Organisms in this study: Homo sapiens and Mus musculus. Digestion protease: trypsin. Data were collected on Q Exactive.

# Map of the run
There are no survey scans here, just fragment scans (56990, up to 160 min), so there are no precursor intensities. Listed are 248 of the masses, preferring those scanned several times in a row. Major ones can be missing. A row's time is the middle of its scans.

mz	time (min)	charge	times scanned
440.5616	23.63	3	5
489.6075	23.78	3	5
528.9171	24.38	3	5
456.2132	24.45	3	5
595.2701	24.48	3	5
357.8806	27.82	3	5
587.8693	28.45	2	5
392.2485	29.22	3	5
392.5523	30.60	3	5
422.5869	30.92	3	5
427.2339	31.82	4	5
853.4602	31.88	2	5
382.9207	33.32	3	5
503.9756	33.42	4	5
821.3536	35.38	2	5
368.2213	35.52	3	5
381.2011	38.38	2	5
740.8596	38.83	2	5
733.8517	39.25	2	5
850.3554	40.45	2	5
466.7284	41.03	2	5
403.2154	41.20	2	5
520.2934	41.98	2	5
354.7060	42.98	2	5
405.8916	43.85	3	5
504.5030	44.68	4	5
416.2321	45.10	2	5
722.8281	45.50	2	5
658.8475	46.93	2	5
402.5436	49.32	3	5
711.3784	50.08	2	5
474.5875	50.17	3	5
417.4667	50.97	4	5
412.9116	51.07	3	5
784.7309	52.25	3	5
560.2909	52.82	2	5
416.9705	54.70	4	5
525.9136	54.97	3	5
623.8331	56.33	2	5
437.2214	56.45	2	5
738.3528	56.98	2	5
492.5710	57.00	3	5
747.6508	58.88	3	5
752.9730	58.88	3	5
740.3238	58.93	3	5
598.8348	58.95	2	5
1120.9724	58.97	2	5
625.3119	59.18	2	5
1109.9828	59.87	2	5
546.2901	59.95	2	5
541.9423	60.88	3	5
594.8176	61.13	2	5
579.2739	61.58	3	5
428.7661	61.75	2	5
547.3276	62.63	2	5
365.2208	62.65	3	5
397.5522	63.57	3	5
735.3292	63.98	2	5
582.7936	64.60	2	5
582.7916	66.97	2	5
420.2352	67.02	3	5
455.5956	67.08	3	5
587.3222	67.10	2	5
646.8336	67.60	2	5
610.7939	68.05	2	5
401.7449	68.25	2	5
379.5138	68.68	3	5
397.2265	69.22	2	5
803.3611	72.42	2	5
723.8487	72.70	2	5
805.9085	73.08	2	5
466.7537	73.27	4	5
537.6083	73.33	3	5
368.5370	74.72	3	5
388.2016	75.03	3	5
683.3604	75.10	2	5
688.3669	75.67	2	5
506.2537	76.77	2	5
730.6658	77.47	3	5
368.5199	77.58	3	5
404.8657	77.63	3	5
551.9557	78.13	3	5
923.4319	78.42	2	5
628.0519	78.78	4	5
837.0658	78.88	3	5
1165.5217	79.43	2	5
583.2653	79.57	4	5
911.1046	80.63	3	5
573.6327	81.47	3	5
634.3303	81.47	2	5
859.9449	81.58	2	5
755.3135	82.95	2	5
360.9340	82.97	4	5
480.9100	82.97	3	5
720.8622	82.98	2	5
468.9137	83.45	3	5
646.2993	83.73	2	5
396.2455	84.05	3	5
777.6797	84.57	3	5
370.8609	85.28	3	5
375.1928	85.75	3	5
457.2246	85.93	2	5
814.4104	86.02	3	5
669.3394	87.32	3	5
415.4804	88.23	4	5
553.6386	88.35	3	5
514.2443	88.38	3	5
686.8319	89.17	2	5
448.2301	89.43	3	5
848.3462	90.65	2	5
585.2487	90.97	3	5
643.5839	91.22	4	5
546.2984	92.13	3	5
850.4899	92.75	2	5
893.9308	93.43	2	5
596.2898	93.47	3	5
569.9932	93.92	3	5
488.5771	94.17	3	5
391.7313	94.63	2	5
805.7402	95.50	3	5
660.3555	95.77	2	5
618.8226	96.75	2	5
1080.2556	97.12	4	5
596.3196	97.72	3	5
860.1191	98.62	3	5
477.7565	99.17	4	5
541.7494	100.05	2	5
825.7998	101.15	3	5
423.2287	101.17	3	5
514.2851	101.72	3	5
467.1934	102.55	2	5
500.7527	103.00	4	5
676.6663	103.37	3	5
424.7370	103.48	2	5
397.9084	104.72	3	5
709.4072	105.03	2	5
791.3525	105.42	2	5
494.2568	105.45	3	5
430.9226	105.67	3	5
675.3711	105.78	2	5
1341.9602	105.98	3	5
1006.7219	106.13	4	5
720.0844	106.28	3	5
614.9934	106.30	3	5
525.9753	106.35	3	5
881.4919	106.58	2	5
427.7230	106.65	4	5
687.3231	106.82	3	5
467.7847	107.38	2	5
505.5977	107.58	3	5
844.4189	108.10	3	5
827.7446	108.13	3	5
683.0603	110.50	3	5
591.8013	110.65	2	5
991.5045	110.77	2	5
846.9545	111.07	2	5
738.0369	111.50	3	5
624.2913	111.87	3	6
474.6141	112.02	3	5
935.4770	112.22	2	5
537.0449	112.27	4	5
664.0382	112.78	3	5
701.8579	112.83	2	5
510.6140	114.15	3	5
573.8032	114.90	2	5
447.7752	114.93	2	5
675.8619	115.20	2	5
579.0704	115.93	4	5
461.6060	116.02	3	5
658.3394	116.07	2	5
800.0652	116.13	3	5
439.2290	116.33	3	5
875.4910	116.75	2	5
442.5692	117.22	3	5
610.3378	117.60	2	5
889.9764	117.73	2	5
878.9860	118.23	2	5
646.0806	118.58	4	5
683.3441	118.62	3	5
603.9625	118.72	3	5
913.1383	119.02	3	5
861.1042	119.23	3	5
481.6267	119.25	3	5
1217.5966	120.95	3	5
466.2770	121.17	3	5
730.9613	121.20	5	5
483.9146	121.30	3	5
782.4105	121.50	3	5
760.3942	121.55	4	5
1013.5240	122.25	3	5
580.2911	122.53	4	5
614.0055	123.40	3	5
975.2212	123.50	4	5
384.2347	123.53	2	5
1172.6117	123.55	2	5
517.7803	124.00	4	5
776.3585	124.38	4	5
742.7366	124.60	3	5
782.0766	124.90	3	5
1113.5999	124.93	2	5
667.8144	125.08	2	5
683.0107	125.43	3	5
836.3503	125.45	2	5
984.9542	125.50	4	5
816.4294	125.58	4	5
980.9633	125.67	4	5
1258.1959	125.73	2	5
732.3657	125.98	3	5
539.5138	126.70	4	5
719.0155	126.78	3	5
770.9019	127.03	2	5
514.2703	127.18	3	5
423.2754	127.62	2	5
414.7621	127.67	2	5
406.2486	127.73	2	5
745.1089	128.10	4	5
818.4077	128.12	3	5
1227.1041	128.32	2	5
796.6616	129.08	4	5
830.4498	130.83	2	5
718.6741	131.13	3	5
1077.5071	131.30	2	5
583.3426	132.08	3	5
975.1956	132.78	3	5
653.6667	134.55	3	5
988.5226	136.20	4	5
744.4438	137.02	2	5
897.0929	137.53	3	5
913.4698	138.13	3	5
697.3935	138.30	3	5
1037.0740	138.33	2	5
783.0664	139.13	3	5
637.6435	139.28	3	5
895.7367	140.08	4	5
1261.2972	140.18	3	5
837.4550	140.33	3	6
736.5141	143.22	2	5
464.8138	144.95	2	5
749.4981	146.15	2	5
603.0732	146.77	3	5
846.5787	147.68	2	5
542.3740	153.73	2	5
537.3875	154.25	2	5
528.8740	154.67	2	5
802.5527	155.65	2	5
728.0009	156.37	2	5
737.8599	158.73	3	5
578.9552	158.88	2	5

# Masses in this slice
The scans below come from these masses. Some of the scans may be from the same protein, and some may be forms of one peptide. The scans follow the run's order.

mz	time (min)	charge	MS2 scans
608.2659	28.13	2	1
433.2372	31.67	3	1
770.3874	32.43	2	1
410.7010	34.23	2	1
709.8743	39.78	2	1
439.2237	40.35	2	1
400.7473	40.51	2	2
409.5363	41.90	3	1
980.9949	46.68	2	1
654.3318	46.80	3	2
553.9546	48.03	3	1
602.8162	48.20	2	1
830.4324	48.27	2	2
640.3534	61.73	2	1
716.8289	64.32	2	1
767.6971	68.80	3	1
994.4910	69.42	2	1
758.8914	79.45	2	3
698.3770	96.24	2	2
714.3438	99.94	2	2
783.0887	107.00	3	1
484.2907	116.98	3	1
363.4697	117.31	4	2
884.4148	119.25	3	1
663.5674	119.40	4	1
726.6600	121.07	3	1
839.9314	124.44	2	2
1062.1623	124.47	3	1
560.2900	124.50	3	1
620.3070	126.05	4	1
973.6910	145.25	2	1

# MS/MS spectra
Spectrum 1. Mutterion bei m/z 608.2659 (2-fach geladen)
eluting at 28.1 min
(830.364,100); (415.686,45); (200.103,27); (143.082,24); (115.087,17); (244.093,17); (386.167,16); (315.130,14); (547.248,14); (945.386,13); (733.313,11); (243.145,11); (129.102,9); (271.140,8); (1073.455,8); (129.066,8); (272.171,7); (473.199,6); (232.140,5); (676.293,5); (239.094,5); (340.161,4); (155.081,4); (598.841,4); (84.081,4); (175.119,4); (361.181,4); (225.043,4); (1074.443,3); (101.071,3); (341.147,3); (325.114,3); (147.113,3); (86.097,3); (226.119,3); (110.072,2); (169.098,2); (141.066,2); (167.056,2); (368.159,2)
Peptide: AAGADPGEGEEGR
Confidence in the match: 0.99
Protein: WD repeat-containing protein 81 (WDR81, Q562E7)
Assignments:
- y8, 830.364
- y8 2+, 415.686
- b3, 200.103
- b2, 143.082
- a2, 115.087
- GAD internal, 244.093
- b5, 386.167
- AGAD internal, 315.130
- y5, 547.248
- y9, 945.386
- y7, 733.313
- a4, 243.145
- b4, 271.140
- y11, 1073.455
- AG internal, 129.066
- y9 2+, 473.199
- y2, 232.140
- y6, 676.293
- PG internal, 155.081
- y1, 175.119
- y3, 361.181
- AG-CO internal, 101.071
- GADP internal, 341.147
- b5-H2O, 368.159

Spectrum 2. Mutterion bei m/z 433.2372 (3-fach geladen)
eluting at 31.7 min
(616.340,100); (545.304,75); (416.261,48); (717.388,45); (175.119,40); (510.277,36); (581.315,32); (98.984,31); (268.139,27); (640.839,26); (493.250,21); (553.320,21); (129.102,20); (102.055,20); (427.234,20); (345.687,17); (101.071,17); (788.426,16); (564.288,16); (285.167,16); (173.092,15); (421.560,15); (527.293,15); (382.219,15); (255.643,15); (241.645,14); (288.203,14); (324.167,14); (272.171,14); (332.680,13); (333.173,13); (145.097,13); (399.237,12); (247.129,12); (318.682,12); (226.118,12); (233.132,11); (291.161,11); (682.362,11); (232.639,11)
Peptide: QRPQATAEQIR
Confidence in the match: 0.99
Protein: Ubiquitin-associated protein 2-like (UBAP2L, Q14157)
Assignments:
- y5, 616.340
- y4, 545.304
- y3, 416.261
- y6, 717.388
- y1, 175.119
- b4, 510.277
- b5, 581.315
- b2-NH3, 268.139
- b4-NH3, 493.250
- a5, 553.320
- immonium E, 102.055
- parent-H2O 3+, 427.234
- a1, 101.071
- y7, 788.426
- b5-NH3, 564.288
- b2, 285.167
- AT internal, 173.092
- y4-H2O, 527.293
- b3, 382.219
- b4 2+, 255.643
- y2, 288.203
- b6-H2O 2+, 332.680
- b6-NH3 2+, 333.173
- AT-CO internal, 145.097
- y3-NH3, 399.237
- b4-NH3 2+, 247.129
- PQ internal, 226.118
- b5 2+, 291.161
- b6, 682.362

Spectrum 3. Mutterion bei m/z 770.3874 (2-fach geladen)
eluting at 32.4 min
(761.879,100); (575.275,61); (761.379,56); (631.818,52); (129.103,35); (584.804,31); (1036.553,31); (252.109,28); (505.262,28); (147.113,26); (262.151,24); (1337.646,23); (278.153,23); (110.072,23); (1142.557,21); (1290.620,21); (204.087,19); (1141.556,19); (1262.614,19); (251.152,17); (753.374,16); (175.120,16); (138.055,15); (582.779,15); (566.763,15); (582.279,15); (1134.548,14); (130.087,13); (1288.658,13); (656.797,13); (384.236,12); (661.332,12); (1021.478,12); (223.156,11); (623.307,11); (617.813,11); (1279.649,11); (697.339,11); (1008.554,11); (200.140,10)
Peptide: NHSQRPATEQLMK
Confidence in the match: 0.99
Protein: TRAF2 and NCK-interacting protein kinase (TNIK, Q9UKE5)
Assignments:
- parent-NH3 2+, 761.879
- b10 2+, 575.275
- parent-H2O 2+, 761.379
- b11 2+, 631.818
- y1-H2O, 129.103
- b2, 252.109
- y1, 147.113
- y2, 278.153
- immonium H, 110.072
- b11, 1262.614
- b10-NH3 2+, 566.763
- y1-NH3, 130.087
- y11, 1288.658
- b9, 1021.478
- b5, 623.307
- b12 2+, 697.339

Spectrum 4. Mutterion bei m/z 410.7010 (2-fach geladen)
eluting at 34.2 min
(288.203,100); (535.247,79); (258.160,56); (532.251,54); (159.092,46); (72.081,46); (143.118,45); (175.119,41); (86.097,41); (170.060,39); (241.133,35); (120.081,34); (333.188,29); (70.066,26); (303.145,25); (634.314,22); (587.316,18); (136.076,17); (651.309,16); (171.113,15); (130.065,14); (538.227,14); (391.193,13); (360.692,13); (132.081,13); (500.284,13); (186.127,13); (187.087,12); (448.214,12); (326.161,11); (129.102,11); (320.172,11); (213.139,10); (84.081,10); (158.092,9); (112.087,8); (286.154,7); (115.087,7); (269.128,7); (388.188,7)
Peptide: WVSDSAR
Confidence in the match: 0.99
Protein: Dual E2 ubiquitin-conjugating enzyme/E3 ubiquitin-protein ligase BIRC6 (BIRC6, Q9NR09)
Assignments:
- y5, 535.247
- a2, 258.160
- immonium W, 159.092
- immonium V, 72.081
- y1, 175.119
- y3, 333.188
- y6, 634.314
- y4, 448.214
- y1-NH3, 158.092
- immonium R-NH3, 112.087
- b2, 286.154

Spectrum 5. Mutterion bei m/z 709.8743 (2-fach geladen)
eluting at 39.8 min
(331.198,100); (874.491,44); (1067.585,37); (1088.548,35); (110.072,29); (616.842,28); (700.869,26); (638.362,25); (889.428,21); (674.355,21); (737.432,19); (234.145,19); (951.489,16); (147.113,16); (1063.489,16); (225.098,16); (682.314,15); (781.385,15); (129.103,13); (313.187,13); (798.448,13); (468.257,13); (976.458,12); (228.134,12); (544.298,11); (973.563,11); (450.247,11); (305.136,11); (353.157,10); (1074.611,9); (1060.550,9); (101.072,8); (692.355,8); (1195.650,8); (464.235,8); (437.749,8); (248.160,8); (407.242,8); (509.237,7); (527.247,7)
Peptide: no confident match

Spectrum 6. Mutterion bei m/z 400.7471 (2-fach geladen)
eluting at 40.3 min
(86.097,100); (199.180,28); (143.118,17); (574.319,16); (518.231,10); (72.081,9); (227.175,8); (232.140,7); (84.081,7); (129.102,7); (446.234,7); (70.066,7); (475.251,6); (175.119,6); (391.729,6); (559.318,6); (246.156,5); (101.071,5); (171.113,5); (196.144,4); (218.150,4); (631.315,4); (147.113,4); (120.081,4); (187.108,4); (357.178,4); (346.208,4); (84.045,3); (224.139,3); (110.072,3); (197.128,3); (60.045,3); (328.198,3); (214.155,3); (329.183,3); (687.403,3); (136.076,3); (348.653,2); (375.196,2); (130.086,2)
Peptide: LLVEQAK
Confidence in the match: 0.99
Protein: Dual E2 ubiquitin-conjugating enzyme/E3 ubiquitin-protein ligase BIRC6 (BIRC6, Q9NR09)
Assignments:
- immonium L/I, 86.097
- a2, 199.180
- y5, 574.319
- immonium V, 72.081
- b2, 227.175
- immonium K-NH3, 84.081
- y1-H2O, 129.102
- y4, 475.251
- immonium Q, 101.071
- y2, 218.150
- y1, 147.113
- VEQ internal, 357.178
- y3, 346.208
- immonium E-H2O, 84.045
- y3-H2O, 328.198
- y3-NH3, 329.183
- y6, 687.403
- y1-NH3, 130.086

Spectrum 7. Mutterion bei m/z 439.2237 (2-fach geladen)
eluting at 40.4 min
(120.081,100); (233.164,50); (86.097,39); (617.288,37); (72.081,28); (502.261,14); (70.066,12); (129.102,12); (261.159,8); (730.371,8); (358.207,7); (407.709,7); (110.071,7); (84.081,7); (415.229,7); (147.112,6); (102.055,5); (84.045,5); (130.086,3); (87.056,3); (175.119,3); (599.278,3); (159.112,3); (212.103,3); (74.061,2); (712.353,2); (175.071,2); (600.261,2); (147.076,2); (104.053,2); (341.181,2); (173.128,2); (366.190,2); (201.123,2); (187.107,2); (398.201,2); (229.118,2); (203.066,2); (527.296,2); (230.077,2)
Peptide: FLDSGPNK
Confidence in the match: 0.99
Protein: Dual E2 ubiquitin-conjugating enzyme/E3 ubiquitin-protein ligase BIRC6 (BIRC6, Q9NR09)
Assignments:
- immonium F, 120.081
- a2, 233.164
- immonium L/I, 86.097
- b6, 617.288
- y5, 502.261
- immonium P, 70.066
- y1-H2O, 129.102
- b2, 261.159
- y7, 730.371
- y3, 358.207
- immonium K-NH3, 84.081
- y4, 415.229
- y1, 147.112
- y1-NH3, 130.086
- immonium N, 87.056
- b6-H2O, 599.278
- PN internal, 212.103
- y7-H2O, 712.353
- DS-CO internal, 175.071
- y6-NH3, 600.261
- y3-NH3, 341.181
- LD-CO internal, 201.123
- y4-NH3, 398.201
- LD internal, 229.118
- DS internal, 203.066

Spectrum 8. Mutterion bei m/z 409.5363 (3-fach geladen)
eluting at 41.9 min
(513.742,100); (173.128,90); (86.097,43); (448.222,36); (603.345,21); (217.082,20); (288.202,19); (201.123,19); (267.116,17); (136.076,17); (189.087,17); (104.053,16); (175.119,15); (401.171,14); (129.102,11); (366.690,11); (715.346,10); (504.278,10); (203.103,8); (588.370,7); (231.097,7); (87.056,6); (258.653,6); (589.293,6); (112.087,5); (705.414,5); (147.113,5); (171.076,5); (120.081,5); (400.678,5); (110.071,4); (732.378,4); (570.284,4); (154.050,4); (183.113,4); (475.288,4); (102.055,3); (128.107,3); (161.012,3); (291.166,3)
Peptide: SLMYSEANRR
Confidence in the match: 0.99
Protein: Dual E2 ubiquitin-conjugating enzyme/E3 ubiquitin-protein ligase BIRC6 (BIRC6, Q9NR09)
Assignments:
- y8 2+, 513.742
- a2, 173.128
- immonium L/I, 86.097
- y7 2+, 448.222
- SE internal, 217.082
- b2, 201.123
- immonium Y, 136.076
- SE-CO internal, 189.087
- immonium M, 104.053
- y1, 175.119
- y6 2+, 366.690
- y6-NH3, 715.346
- immonium N, 87.056
- y4 2+, 258.653
- immonium R-NH3, 112.087
- y6, 732.378
- y9 2+, 570.284
- b2-H2O, 183.113
- immonium E, 102.055

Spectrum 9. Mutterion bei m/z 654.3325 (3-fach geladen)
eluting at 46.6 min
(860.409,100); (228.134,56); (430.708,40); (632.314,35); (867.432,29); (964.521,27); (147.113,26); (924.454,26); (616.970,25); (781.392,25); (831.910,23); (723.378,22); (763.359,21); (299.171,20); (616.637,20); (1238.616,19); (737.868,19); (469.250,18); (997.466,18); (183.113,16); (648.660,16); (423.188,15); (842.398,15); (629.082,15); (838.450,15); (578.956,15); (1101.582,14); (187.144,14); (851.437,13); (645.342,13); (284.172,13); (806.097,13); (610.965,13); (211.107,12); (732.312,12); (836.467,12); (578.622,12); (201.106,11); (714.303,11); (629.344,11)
Peptide: INATSHVIQHPMYGAGHK
Confidence in the match: 0.98
Protein: Dual E2 ubiquitin-conjugating enzyme/E3 ubiquitin-protein ligase BIRC6 (BIRC6, Q9NR09)
Assignments:
- y8, 860.409
- b2, 228.134
- y8 2+, 430.708
- y6, 632.314
- y16 2+, 867.432
- b9, 964.521
- y1, 147.113
- y17 2+, 924.454
- y17 3+ isotope, 616.970
- y14 2+, 781.392
- y15 2+, 831.910
- b7, 723.378
- y7, 763.359
- b3, 299.171
- y17 3+, 616.637
- y11, 1238.616
- y13 2+, 737.868
- y5, 469.250
- y9, 997.466
- parent-NH3 3+, 648.660
- y16 3+ isotope, 578.956
- b10, 1101.582
- y2, 284.172
- b2-NH3, 211.107
- b8, 836.467
- y16 3+, 578.622

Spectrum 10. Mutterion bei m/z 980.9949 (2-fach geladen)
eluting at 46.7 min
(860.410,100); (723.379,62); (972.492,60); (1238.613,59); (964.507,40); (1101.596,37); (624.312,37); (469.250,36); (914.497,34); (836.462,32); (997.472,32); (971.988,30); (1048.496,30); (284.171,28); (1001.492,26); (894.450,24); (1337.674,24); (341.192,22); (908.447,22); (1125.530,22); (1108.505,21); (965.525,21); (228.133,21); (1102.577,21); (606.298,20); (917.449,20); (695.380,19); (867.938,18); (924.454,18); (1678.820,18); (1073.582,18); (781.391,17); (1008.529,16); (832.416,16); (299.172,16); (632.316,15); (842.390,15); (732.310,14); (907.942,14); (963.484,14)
Same neutral mass as scan 9, in a different charge state and at about the same time. Shared peaks include that scan's y2, y5, y6, y8, y9, y11, y14 2+ and y17 2+.
Peptide: INATSHVIQHPMYGAGHK
Confidence in the match: 0.98
Protein: Dual E2 ubiquitin-conjugating enzyme/E3 ubiquitin-protein ligase BIRC6 (BIRC6, Q9NR09)
Assignments:
- y8, 860.410
- b7, 723.379
- parent-NH3 2+, 972.492
- y11, 1238.613
- b9, 964.507
- b10, 1101.596
- b6, 624.312
- y5, 469.250
- b8, 836.462
- y9, 997.472
- parent-H2O 2+, 971.988
- y2, 284.171
- y12, 1337.674
- y3, 341.192
- b17 2+ isotope, 908.447
- y10, 1125.530
- y10-NH3, 1108.505
- b2, 228.133
- b6-H2O, 606.298
- a7, 695.380
- y17 2+, 924.454
- a10, 1073.582
- y14 2+, 781.391
- b3, 299.172
- y6, 632.316
- b17 2+, 907.942

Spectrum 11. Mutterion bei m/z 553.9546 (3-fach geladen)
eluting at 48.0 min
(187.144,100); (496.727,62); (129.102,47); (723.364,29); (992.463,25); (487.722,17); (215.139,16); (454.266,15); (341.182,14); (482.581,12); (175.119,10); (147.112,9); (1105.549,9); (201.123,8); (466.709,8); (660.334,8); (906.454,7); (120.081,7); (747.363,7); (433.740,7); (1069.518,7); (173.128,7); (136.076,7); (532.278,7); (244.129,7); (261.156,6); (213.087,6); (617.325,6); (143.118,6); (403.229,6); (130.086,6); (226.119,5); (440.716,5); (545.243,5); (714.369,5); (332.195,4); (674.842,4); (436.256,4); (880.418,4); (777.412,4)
Peptide: TIPDKIGSTSGAEAANK
Confidence in the match: 0.99
Protein: Dual E2 ubiquitin-conjugating enzyme/E3 ubiquitin-protein ligase BIRC6 (BIRC6, Q9NR09)
Assignments:
- a2, 187.144
- y1-H2O, 129.102
- y15 2+, 723.364
- y11, 992.463
- b2, 215.139
- IPDK internal, 454.266
- PDK internal, 341.182
- y15 3+, 482.581
- y1, 147.112
- y12, 1105.549
- y7, 660.334
- y8, 747.363
- y5, 532.278
- y2-NH3, 244.129
- y2, 261.156
- PD internal, 213.087
- y13 2+, 617.325
- y4, 403.229
- y1-NH3, 130.086
- y15-H2O 2+, 714.369
- y3, 332.195
- y14 2+, 674.842

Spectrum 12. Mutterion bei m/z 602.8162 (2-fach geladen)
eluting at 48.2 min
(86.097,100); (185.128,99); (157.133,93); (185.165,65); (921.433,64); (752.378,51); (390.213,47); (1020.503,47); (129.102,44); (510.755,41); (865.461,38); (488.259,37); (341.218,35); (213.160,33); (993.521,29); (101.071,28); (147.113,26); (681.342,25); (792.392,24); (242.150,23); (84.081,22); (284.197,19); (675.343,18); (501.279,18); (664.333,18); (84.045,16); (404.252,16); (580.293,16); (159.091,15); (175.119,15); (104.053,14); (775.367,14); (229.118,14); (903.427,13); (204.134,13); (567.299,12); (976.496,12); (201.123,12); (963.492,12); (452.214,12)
Peptide: ALVEQMEKEK
Confidence in the match: 0.99
Protein: Dual E2 ubiquitin-conjugating enzyme/E3 ubiquitin-protein ligase BIRC6 (BIRC6, Q9NR09)
Assignments:
- immonium L/I, 86.097
- b2, 185.128
- a2, 157.133
- y7, 921.433
- y8, 1020.503
- y1-H2O, 129.102
- y8 2+, 510.755
- immonium Q, 101.071
- y1, 147.113
- y6, 792.392
- immonium K-NH3, 84.081
- b3, 284.197
- y5, 664.333
- immonium E-H2O, 84.045
- y3, 404.252
- immonium M, 104.053
- y6-NH3, 775.367
- VE internal, 229.118
- y7-H2O, 903.427
- y9 2+, 567.299
- VE-CO internal, 201.123
- y7-H2O 2+, 452.214
Further peaks fit a co-eluting peptide: VIQIATSSSTAK, charge 2, m/z 603.34; its peaks: b2 213.160, b3 341.218, y6 580.293, y7 681.342, y8 752.378, y9 865.461, y10 993.521

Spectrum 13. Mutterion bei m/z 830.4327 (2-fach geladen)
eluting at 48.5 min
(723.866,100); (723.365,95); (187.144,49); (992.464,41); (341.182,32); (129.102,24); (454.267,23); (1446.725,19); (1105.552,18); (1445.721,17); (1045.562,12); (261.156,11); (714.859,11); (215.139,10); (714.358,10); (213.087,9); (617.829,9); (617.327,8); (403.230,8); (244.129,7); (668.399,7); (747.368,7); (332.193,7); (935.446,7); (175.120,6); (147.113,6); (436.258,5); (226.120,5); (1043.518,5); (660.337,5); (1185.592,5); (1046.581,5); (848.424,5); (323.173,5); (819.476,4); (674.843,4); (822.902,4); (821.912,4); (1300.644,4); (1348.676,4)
Same neutral mass as scan 11, in a different charge state and at about the same time. The peaks in common include that scan's y4, y7, y8, y11, y12, y13 2+, y14 2+ and y15 2+.
Peptide: TIPDKIGSTSGAEAANK
Confidence in the match: 0.99
Protein: Dual E2 ubiquitin-conjugating enzyme/E3 ubiquitin-protein ligase BIRC6 (BIRC6, Q9NR09)
Assignments:
- y15 2+ isotope, 723.866
- y15 2+, 723.365
- a2, 187.144
- y11, 992.464
- PDK internal, 341.182
- y1-H2O, 129.102
- IPDK internal, 454.267
- y15 isotope, 1446.725
- y12, 1105.552
- y15, 1445.721
- y2, 261.156
- y15-NH3 2+, 714.859
- b2, 215.139
- y15-H2O 2+, 714.358
- PD internal, 213.087
- y13 2+ isotope, 617.829
- y13 2+, 617.327
- y4, 403.230
- y2-NH3, 244.129
- b6, 668.399
- y8, 747.368
- y3, 332.193
- y10, 935.446
- y1, 147.113
- y7, 660.337
- y14 2+, 674.843
- parent-NH3 2+, 821.912
- y14, 1348.676

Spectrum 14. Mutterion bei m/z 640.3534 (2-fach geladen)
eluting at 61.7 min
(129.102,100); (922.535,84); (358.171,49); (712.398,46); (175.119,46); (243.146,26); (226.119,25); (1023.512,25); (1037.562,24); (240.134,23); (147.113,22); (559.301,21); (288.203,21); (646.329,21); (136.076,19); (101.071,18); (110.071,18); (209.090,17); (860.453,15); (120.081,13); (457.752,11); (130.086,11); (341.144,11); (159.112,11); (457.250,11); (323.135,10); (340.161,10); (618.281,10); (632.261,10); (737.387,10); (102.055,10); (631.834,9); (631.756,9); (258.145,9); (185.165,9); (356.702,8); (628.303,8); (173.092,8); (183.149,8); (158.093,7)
Peptide: NKDPIPPELTR
Confidence in the match: 0.90
Protein: Unconventional myosin-XIX (MYO19, Q96H55)
Assignments:
- y8, 922.535
- b3, 358.171
- y6, 712.398
- y1, 175.119
- b2, 243.146
- b2-NH3, 226.119
- y9, 1037.562
- b3-NH3, 341.144
- b3-H2O, 340.161
- immonium E, 102.055
- parent-NH3 2+, 631.834
- y6 2+, 356.702
- y1-NH3, 158.093

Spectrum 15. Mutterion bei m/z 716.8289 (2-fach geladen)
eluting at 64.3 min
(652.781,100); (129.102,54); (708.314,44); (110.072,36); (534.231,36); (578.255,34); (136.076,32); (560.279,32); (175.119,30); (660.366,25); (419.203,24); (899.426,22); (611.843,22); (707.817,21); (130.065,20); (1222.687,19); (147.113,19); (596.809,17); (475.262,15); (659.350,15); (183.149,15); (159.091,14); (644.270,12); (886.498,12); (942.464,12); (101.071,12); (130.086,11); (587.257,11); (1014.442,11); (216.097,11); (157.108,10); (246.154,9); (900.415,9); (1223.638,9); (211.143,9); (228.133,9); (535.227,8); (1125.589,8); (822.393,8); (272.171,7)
Peptide: RFDDAVVQSDMK, carrying a sodium ion in place of a proton (+21.982 Da) at an undetermined site
Confidence in the match: 0.40
Lower-ranked matches: something else (0.60)
Protein: Heat shock cognate 71 kDa protein (HSPA8, P11142), if the peptide is right
Assignments:
- y1-H2O, 129.102
- parent-NH3 2+, 708.314
- b4, 534.231
- b10 2+, 578.255
- b3, 419.203
- y8, 899.426
- parent-H2O 2+, 707.817
- y1, 147.113
- immonium Q, 101.071
- y1-NH3, 130.086
- b5-H2O, 587.257

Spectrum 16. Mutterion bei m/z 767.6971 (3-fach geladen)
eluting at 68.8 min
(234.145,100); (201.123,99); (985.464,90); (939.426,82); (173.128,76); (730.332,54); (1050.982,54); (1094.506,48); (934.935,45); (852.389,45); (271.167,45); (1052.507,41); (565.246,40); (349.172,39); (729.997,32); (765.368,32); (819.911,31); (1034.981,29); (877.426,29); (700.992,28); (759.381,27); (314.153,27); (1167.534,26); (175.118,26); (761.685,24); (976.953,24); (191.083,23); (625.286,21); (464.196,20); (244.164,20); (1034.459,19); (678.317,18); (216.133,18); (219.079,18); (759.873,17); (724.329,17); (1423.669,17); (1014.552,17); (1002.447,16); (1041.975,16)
Peptide: LSMTDDSKKQDLSSSLTDDSK
Confidence in the match: 0.99
Protein: Dual E2 ubiquitin-conjugating enzyme/E3 ubiquitin-protein ligase BIRC6 (BIRC6, Q9NR09)
Assignments:
- y2, 234.145
- b2, 201.123
- y18 2+, 985.464
- y9, 939.426
- a2, 173.128
- y20 3+ isotope, 730.332
- y19 2+, 1050.982
- y20 2+, 1094.506
- y17 2+, 934.935
- y8, 852.389
- y10, 1052.507
- y5, 565.246
- y3, 349.172
- y20 3+, 729.997
- y7, 765.368
- y15 2+, 819.911
- y16 2+, 877.426
- y19 3+, 700.992
- b3-H2O, 314.153
- y11, 1167.534
- parent-H2O 3+, 761.685
- b18 2+, 976.953
- SM-CO internal, 191.083
- b11 2+, 625.286
- y4, 464.196
- b19 2+, 1034.459
- y2-H2O, 216.133
- SM internal, 219.079
- y13, 1423.669
- y19-H2O 2+, 1041.975

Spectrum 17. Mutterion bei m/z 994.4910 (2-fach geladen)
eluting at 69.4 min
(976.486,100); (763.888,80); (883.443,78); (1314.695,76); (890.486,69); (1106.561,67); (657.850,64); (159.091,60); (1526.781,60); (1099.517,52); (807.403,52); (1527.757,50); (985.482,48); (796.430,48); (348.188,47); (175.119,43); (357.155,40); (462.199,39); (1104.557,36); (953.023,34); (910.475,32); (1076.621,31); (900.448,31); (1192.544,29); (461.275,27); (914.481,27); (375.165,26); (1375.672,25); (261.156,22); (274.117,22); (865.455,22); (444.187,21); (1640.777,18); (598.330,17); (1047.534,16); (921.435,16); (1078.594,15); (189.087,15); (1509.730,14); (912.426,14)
Peptide: STWSPDPIGHNPTHLSNK
Confidence in the match: 0.90
Protein: Trinucleotide repeat-containing gene 6B protein (TNRC6B, Q9UPQ9)
Assignments:
- y14 2+, 763.888
- y12, 1314.695
- y12 2+, 657.850
- immonium W, 159.091
- y14, 1526.781
- y15 2+, 807.403
- parent-H2O 2+, 985.482
- y7, 796.430
- y3, 348.188
- b3-H2O, 357.155
- b4, 462.199
- y10, 1104.557
- y8, 910.475
- y16 2+, 900.448
- b11, 1192.544
- y4, 461.275
- b3, 375.165
- y2, 261.156
- WS internal, 274.117
- b4-H2O, 444.187
- b15, 1640.777
- y5, 598.330
- y9, 1047.534
- b17 2+, 921.435
- b2, 189.087
- y14-NH3, 1509.730
- b17-H2O 2+, 912.426

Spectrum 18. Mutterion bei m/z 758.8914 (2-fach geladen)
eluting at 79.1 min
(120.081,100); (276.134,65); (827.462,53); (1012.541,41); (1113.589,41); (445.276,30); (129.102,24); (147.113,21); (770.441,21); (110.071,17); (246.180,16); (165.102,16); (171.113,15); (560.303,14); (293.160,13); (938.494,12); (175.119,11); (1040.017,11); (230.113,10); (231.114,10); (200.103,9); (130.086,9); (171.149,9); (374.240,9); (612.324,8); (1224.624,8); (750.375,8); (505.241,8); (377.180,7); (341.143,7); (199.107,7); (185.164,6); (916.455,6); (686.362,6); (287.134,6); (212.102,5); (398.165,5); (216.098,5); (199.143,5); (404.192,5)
Peptide: GAFQTGQGPLDAQVK
Confidence in the match: 0.99
Protein: Dual E2 ubiquitin-conjugating enzyme/E3 ubiquitin-protein ligase BIRC6 (BIRC6, Q9NR09)
Assignments:
- immonium F, 120.081
- b3, 276.134
- y8, 827.462
- y10, 1012.541
- y11, 1113.589
- y4, 445.276
- y1-H2O, 129.102
- y1, 147.113
- y7, 770.441
- y2, 246.180
- y5, 560.303
- y9-NH3, 938.494
- QT internal, 230.113
- AQ internal, 200.103
- y1-NH3, 130.086
- y3, 374.240
- y12-H2O 2+, 612.324
- y12-NH3, 1224.624
- parent-NH3 2+, 750.375
- b5, 505.241
- FQT internal, 377.180
- QTG internal, 287.134
- QT-H2O internal, 212.102
- b4, 404.192

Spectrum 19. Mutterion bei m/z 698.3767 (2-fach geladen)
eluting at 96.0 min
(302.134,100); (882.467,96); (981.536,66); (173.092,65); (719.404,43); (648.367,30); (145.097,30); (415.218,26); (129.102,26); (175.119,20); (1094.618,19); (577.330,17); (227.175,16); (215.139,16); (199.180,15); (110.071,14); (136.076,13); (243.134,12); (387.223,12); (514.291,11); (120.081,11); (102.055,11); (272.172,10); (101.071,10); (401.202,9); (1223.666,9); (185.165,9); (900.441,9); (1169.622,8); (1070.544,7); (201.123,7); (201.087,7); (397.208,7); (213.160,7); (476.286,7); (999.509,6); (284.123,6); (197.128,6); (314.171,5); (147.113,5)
Peptide: TAEIVYAATTSLR
Confidence in the match: 0.99
Protein: Dual E2 ubiquitin-conjugating enzyme/E3 ubiquitin-protein ligase BIRC6 (BIRC6, Q9NR09)
Assignments:
- b3, 302.134
- y8, 882.467
- y9, 981.536
- b2, 173.092
- y7, 719.404
- y6, 648.367
- a2, 145.097
- b4, 415.218
- y1, 175.119
- y10, 1094.618
- y5, 577.330
- EI-CO internal, 215.139
- immonium Y, 136.076
- EI internal, 243.134
- a4, 387.223
- b5, 514.291
- immonium E, 102.055
- y11, 1223.666
- IV-CO internal, 185.165
- SL internal, 201.123
- AE internal, 201.087
- b4-H2O, 397.208
- IV internal, 213.160
- y4, 476.286
- b3-H2O, 284.123
- AEI internal, 314.171

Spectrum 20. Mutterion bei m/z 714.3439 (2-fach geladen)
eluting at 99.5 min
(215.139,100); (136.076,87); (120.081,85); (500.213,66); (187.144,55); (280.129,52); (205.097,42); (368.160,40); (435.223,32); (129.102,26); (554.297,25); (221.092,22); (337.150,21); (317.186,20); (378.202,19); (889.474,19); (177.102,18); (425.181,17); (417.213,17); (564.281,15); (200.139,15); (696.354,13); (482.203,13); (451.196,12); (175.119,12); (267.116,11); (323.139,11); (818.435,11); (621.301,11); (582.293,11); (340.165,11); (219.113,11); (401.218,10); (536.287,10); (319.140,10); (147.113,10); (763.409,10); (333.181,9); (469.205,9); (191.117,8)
Peptide: unknown

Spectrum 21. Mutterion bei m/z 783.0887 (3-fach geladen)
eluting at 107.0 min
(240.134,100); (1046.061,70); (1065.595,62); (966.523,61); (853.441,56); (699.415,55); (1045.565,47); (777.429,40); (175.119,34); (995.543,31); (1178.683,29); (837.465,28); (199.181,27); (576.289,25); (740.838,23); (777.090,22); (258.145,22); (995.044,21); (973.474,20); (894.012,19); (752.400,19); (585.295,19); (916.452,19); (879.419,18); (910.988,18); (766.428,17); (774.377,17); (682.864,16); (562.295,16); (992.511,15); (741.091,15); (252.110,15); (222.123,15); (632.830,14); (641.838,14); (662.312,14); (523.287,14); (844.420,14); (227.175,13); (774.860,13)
Peptide: EKTSDISTLGHLVITTQGGYVK
Confidence in the match: 0.90
Protein: Dual E2 ubiquitin-conjugating enzyme/E3 ubiquitin-protein ligase BIRC6 (BIRC6, Q9NR09)
Assignments:
- b2-H2O, 240.134
- y20 2+ isotope, 1046.061
- y10, 1065.595
- y9, 966.523
- y8, 853.441
- y20 2+, 1045.565
- parent-H2O 3+ isotope, 777.429
- y19 2+ isotope, 995.543
- y11, 1178.683
- y16 2+, 837.465
- b11-H2O 2+, 576.289
- parent-H2O 3+, 777.090
- b2, 258.145
- y19 2+, 995.044
- y17 2+, 894.012
- y7, 752.400
- b11 2+, 585.295
- b13-NH3 2+, 682.864
- b12-H2O 2+, 632.830
- b12 2+, 641.838
- y5, 523.287
- b8-H2O, 844.420

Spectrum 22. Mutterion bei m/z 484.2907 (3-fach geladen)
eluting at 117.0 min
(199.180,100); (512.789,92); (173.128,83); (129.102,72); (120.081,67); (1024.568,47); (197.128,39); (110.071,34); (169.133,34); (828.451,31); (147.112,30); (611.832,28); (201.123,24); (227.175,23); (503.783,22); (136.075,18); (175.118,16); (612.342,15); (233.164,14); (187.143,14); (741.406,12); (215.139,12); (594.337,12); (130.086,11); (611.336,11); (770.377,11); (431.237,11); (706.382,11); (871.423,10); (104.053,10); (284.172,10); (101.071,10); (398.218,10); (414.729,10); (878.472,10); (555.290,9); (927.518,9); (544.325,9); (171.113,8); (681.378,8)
Peptide: IITVPVFHLFHK
Confidence in the match: 0.99
Protein: Dual E2 ubiquitin-conjugating enzyme/E3 ubiquitin-protein ligase BIRC6 (BIRC6, Q9NR09)
Assignments:
- a2, 199.180
- y8 2+, 512.789
- TV-CO internal, 173.128
- y1-H2O, 129.102
- immonium F, 120.081
- y8, 1024.568
- VP internal, 197.128
- immonium H, 110.071
- VP-CO internal, 169.133
- y6, 828.451
- y1, 147.112
- TV internal, 201.123
- b2, 227.175
- IT-CO internal, 187.143
- PVFHLF internal, 741.406
- IT internal, 215.139
- PVFHL internal, 594.337
- y1-NH3, 130.086
- y3, 431.237
- y2, 284.172
- FHL internal, 398.218
- y6 2+, 414.729
- y7, 927.518
- y4, 544.325
- y5, 681.378

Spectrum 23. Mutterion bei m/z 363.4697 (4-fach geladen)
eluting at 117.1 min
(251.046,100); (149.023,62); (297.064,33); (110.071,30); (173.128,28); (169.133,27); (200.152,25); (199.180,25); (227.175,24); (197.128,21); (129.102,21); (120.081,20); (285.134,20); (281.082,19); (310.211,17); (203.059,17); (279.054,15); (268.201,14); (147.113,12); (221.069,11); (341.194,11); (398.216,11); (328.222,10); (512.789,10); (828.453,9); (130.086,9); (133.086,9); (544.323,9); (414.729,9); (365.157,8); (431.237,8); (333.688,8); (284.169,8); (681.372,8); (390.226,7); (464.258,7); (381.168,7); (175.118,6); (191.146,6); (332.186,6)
The same neutral mass as scan 22, in a different charge state and at about the same time. Shared peaks include that scan's b2, y1, y2, y3, y4, y6, y6 2+ and y8 2+.
Peptide: IITVPVFHLFHK
Confidence in the match: 0.99
Protein: Dual E2 ubiquitin-conjugating enzyme/E3 ubiquitin-protein ligase BIRC6 (BIRC6, Q9NR09)
Assignments:
- immonium H, 110.071
- a2, 199.180
- b2, 227.175
- y1-H2O, 129.102
- immonium F, 120.081
- b3-H2O, 310.211
- y1, 147.113
- y5 2+, 341.194
- FHL internal, 398.216
- b3, 328.222
- y8 2+, 512.789
- y6, 828.453
- y1-NH3, 130.086
- y4, 544.323
- y6 2+, 414.729
- y3, 431.237
- y2, 284.169
- y7 2+, 464.258

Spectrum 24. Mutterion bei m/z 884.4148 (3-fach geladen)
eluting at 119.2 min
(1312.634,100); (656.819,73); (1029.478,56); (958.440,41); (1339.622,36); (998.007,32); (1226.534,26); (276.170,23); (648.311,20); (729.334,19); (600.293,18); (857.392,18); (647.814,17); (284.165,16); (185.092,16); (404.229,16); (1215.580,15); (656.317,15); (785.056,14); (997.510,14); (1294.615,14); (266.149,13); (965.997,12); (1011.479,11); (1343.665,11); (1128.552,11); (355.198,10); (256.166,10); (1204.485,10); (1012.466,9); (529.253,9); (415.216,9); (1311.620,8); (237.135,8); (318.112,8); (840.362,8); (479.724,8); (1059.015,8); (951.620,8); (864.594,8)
Peptide: FKQWTSMMEGLPSVATQEANMHK
Confidence in the match: 0.99
Protein: Trinucleotide repeat-containing gene 6B protein (TNRC6B, Q9UPQ9)
Assignments:
- y12, 1312.634
- y12 2+, 656.819
- y9, 1029.478
- y8, 958.440
- b11, 1339.622
- b10, 1226.534
- b2, 276.170
- y12-NH3 2+, 648.311
- y6, 729.334
- y5, 600.293
- y7, 857.392
- y12-H2O 2+, 647.814
- PS internal, 185.092
- b3, 404.229
- y11, 1215.580
- y12-H2O, 1294.615
- y10, 1128.552
- GLPS internal, 355.198
- y4, 529.253
- y3, 415.216
- a11, 1311.620
- MEG internal, 318.112
- y7-NH3, 840.362
- y8 2+, 479.724

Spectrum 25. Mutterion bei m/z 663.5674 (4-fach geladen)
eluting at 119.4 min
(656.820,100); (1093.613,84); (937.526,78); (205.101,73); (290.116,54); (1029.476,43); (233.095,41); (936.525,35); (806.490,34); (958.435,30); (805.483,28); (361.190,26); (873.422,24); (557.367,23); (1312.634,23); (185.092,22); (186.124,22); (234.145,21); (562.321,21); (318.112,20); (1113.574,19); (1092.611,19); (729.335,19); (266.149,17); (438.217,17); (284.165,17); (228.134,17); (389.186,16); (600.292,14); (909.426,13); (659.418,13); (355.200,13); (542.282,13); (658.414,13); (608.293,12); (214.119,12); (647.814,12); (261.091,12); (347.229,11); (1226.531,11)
The same neutral mass as scan 24, at another charge and at about the same time. Shared peaks include that scan's b10, y5, y6, y8, y9, y12 and y12 2+.
Peptide: FKQWTSMMEGLPSVATQEANMHK
Confidence in the match: 0.90
Protein: Trinucleotide repeat-containing gene 6B protein (TNRC6B, Q9UPQ9)
Assignments:
- y12 2+, 656.820
- y9, 1029.476
- y8, 958.435
- y12, 1312.634
- MEG internal, 318.112
- y6, 729.335
- y12 3+, 438.217
- y5, 600.292
- b7, 909.426
- GLPS internal, 355.200
- y11 2+, 608.293
- y12-H2O 2+, 647.814
- b10, 1226.531
Further peaks fit a co-eluting peptide: TMGVMFTPLTVK, charge 2, m/z 662.85; its peaks: b2 233.095, b3 290.116, y3 347.229, b4 389.186, y5 557.367, y6 658.414, y7 805.483, y8 936.525, y10 1092.611

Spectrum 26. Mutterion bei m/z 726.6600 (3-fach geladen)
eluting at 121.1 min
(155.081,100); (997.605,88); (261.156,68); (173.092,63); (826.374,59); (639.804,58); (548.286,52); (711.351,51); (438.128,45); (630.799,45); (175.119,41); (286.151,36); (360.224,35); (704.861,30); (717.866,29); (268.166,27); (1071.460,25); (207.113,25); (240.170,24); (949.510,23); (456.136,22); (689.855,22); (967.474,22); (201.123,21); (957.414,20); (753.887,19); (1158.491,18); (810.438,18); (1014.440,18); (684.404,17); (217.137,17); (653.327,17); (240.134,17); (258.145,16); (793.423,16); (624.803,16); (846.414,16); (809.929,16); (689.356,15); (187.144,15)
Peptide: GPIPGYGSGFSSGGMDYGMVGGK
Confidence in the match: 0.99
Protein: Trinucleotide repeat-containing gene 6B protein (TNRC6B, Q9UPQ9)
Assignments:
- b2, 155.081
- y3, 261.156
- y8, 826.374
- y6, 548.286
- y7, 711.351
- y4, 360.224
- b3, 268.166
- y11, 1071.460
- a3, 240.170
- y9, 957.414
- y12, 1158.491
- y10, 1014.440

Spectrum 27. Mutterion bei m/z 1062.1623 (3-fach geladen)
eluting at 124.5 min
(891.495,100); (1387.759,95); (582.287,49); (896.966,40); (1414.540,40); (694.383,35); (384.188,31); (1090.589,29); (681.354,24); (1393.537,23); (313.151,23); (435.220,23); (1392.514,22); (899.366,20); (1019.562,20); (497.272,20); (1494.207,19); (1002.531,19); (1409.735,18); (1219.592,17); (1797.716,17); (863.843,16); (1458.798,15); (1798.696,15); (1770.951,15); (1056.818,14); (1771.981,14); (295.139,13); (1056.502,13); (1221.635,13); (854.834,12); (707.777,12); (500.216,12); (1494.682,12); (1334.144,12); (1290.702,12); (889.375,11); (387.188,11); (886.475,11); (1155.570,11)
Peptide: TPSTMENDSSNLDPSQAPSLAQPLVFSNSK + a sodium ion in place of a proton (+21.982 Da) (site open)
Confidence in the match: 0.40
Lower-ranked matches: something else (0.60)
Protein: Ubiquitin-associated protein 2-like (UBAP2L, Q14157), if the peptide is right
Assignments:
- y8, 891.495
- y13, 1387.759
- y5, 582.287
- b13, 1414.540
- y13 2+, 694.383
- PSQA internal, 384.188
- y10, 1090.589
- y6, 681.354
- PSQ internal, 313.151
- y4, 435.220
- y9, 1019.562
- PSLAQ internal, 497.272
- y9-NH3, 1002.531
- b17, 1797.716
- y14, 1458.798
- y17, 1770.951
- PSQ-H2O internal, 295.139
- b5-H2O, 500.216
- y12, 1290.702
- b4, 387.188

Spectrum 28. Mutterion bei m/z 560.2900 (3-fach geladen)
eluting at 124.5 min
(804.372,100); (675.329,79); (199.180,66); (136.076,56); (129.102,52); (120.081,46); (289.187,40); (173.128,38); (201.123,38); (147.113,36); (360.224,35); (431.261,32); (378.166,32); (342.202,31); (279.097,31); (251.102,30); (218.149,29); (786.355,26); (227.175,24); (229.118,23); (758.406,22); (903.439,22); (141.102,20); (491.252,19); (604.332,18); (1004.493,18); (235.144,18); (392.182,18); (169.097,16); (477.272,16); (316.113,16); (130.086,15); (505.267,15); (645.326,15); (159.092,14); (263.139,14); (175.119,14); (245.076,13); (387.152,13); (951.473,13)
Peptide: LLDYVATVEDEAAAAK
Confidence in the match: 0.99
Protein: Dual E2 ubiquitin-conjugating enzyme/E3 ubiquitin-protein ligase BIRC6 (BIRC6, Q9NR09)
Assignments:
- y8, 804.372
- y7, 675.329
- a2, 199.180
- immonium Y, 136.076
- y1-H2O, 129.102
- y3, 289.187
- y2-NH3, 201.123
- y1, 147.113
- y4, 360.224
- y5, 431.261
- DYV internal, 378.166
- b3, 342.202
- DY internal, 279.097
- DY-CO internal, 251.102
- y2, 218.149
- y8-H2O, 786.355
- b2, 227.175
- LD internal, 229.118
- b7-H2O, 758.406
- y9, 903.439
- LDYV internal, 491.252
- b5, 604.332
- y10, 1004.493
- YV-CO internal, 235.144
- LDY internal, 392.182
- a4, 477.272
- DEA internal, 316.113
- y1-NH3, 130.086
- b4, 505.267
- YV internal, 263.139
- ED internal, 245.076
- DEAA internal, 387.152

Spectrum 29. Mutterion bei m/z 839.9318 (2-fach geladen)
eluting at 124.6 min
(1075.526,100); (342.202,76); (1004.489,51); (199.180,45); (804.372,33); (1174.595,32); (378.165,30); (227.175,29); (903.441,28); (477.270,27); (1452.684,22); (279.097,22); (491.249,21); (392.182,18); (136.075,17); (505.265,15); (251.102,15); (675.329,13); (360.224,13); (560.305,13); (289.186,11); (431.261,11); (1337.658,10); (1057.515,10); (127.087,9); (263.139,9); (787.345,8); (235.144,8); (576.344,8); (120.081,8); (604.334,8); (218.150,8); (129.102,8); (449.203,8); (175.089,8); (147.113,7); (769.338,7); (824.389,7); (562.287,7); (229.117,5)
Same neutral mass as scan 28, at another charge and at about the same time. The peaks in common include scan 28's y2, y3, y4, y5, y7, y8, y9 and y10.
Peptide: LLDYVATVEDEAAAAK
Confidence in the match: 0.99
Protein: Dual E2 ubiquitin-conjugating enzyme/E3 ubiquitin-protein ligase BIRC6 (BIRC6, Q9NR09)
Assignments:
- y11, 1075.526
- b3, 342.202
- y10, 1004.489
- a2, 199.180
- y8, 804.372
- y12, 1174.595
- DYV internal, 378.165
- b2, 227.175
- y9, 903.441
- a4, 477.270
- y14, 1452.684
- DY internal, 279.097
- LDYV internal, 491.249
- LDY internal, 392.182
- immonium Y, 136.075
- b4, 505.265
- DY-CO internal, 251.102
- y7, 675.329
- y4, 360.224
- y6, 560.305
- y3, 289.186
- y5, 431.261
- y13, 1337.658
- y11-H2O, 1057.515
- YV internal, 263.139
- y8-NH3, 787.345
- YV-CO internal, 235.144
- b5, 604.334
- y2, 218.150
- y1-H2O, 129.102
- DYVA internal, 449.203
- y1, 147.113
- LD internal, 229.117

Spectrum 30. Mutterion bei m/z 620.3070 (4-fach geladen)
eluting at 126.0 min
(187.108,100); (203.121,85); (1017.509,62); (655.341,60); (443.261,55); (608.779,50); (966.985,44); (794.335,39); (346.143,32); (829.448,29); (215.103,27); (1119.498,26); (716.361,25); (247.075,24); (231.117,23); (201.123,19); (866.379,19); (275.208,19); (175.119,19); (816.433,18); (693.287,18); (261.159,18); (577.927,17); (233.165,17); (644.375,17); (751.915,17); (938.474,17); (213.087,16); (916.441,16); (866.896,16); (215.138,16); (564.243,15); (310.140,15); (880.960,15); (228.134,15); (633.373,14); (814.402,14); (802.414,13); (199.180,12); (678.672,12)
Peptide: VMDVTGDEEEEIKQEINMLKK
Confidence in the match: 0.99
Protein: TRAF2 and NCK-interacting protein kinase (TNIK, Q9UKE5)
Assignments:
- a2, 203.121
- y17 2+, 1017.509
- y16 2+, 966.985
- b3, 346.143
- b2, 231.117
- y2, 275.208
- y13 2+, 816.433
- y12 2+, 751.915
- y15 2+, 938.474
- y14 2+, 880.960
- y5, 633.373
- y17 3+, 678.672
Further peaks fit a co-eluting peptide: DKFPEVIINFPDPAQK, charge 3, m/z 620.00; its peaks: y4 443.261, y6 655.341, b6 716.361, y7 802.414, b7 829.448

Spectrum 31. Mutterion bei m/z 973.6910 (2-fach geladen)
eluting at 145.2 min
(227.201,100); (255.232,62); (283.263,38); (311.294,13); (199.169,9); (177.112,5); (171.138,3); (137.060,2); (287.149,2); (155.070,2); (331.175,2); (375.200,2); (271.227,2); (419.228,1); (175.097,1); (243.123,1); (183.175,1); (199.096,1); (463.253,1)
Peptide: none found

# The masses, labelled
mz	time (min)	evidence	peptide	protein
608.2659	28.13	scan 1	AAGADPGEGEEGR	WDR81
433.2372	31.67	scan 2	QRPQATAEQIR	UBAP2L
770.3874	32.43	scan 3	NHSQRPATEQLMK	TNIK
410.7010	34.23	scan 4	WVSDSAR	BIRC6
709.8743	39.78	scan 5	unassigned	-
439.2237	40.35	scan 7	FLDSGPNK	BIRC6
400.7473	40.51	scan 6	LLVEQAK	BIRC6
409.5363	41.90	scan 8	SLMYSEANRR	BIRC6
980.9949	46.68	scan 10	INATSHVIQHPMYGAGHK	BIRC6
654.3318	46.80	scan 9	INATSHVIQHPMYGAGHK	BIRC6
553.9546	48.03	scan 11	TIPDKIGSTSGAEAANK	BIRC6
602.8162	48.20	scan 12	ALVEQMEKEK	BIRC6
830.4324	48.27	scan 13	TIPDKIGSTSGAEAANK	BIRC6
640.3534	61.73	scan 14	NKDPIPPELTR	MYO19
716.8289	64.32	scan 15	RFDDAVVQSDMK, carrying a sodium ion in place of a proton (+21.982 Da) at an undetermined site (only a guess)	HSPA8, if the peptide is right
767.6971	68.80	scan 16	LSMTDDSKKQDLSSSLTDDSK	BIRC6
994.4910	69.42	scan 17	STWSPDPIGHNPTHLSNK	TNRC6B
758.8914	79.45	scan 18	GAFQTGQGPLDAQVK	BIRC6
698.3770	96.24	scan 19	TAEIVYAATTSLR	BIRC6
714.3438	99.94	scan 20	unassigned	-
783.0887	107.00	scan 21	EKTSDISTLGHLVITTQGGYVK	BIRC6
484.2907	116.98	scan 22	IITVPVFHLFHK	BIRC6
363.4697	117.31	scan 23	IITVPVFHLFHK	BIRC6
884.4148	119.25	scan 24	FKQWTSMMEGLPSVATQEANMHK	TNRC6B
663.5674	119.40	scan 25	FKQWTSMMEGLPSVATQEANMHK	TNRC6B
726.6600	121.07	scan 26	GPIPGYGSGFSSGGMDYGMVGGK	TNRC6B
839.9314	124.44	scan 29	LLDYVATVEDEAAAAK	BIRC6
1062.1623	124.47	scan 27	TPSTMENDSSNLDPSQAPSLAQPLVFSNSK + a sodium ion in place of a proton (+21.982 Da) (site open) (only a guess)	UBAP2L, if the peptide is right
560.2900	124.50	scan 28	LLDYVATVEDEAAAAK	BIRC6
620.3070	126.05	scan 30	VMDVTGDEEEEIKQEINMLKK	TNIK
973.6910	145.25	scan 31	unassigned	-

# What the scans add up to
- Scans 3 and 30: 2 peptides of TRAF2 and NCK-interacting protein kinase (TNIK, Q9UKE5). These scans cover residues 55-75 and 273-285 of its 1360 residues.
- Scans 4, 6, 7, 8, 9, 10, 11, 12, 13, 16, 18, 19, 21, 22, 23, 28 and 29: 13 peptides of Dual E2 ubiquitin-conjugating enzyme/E3 ubiquitin-protein ligase BIRC6 (BIRC6, Q9NR09). These scans cover residues 281-290, 892-913, 2178-2193, 2251-2260, 2271-2277, 2824-2838, 3132-3139, 3456-3462, 3577-3597, 3837-3854, 3942-3970 and 4484-4496 of its 4857 residues.
- Scans 17, 24, 25 and 26: 3 peptides of Trinucleotide repeat-containing gene 6B protein (TNRC6B, Q9UPQ9). These scans cover residues 1366-1388, 1396-1418 and 1567-1584 of its 1833 residues.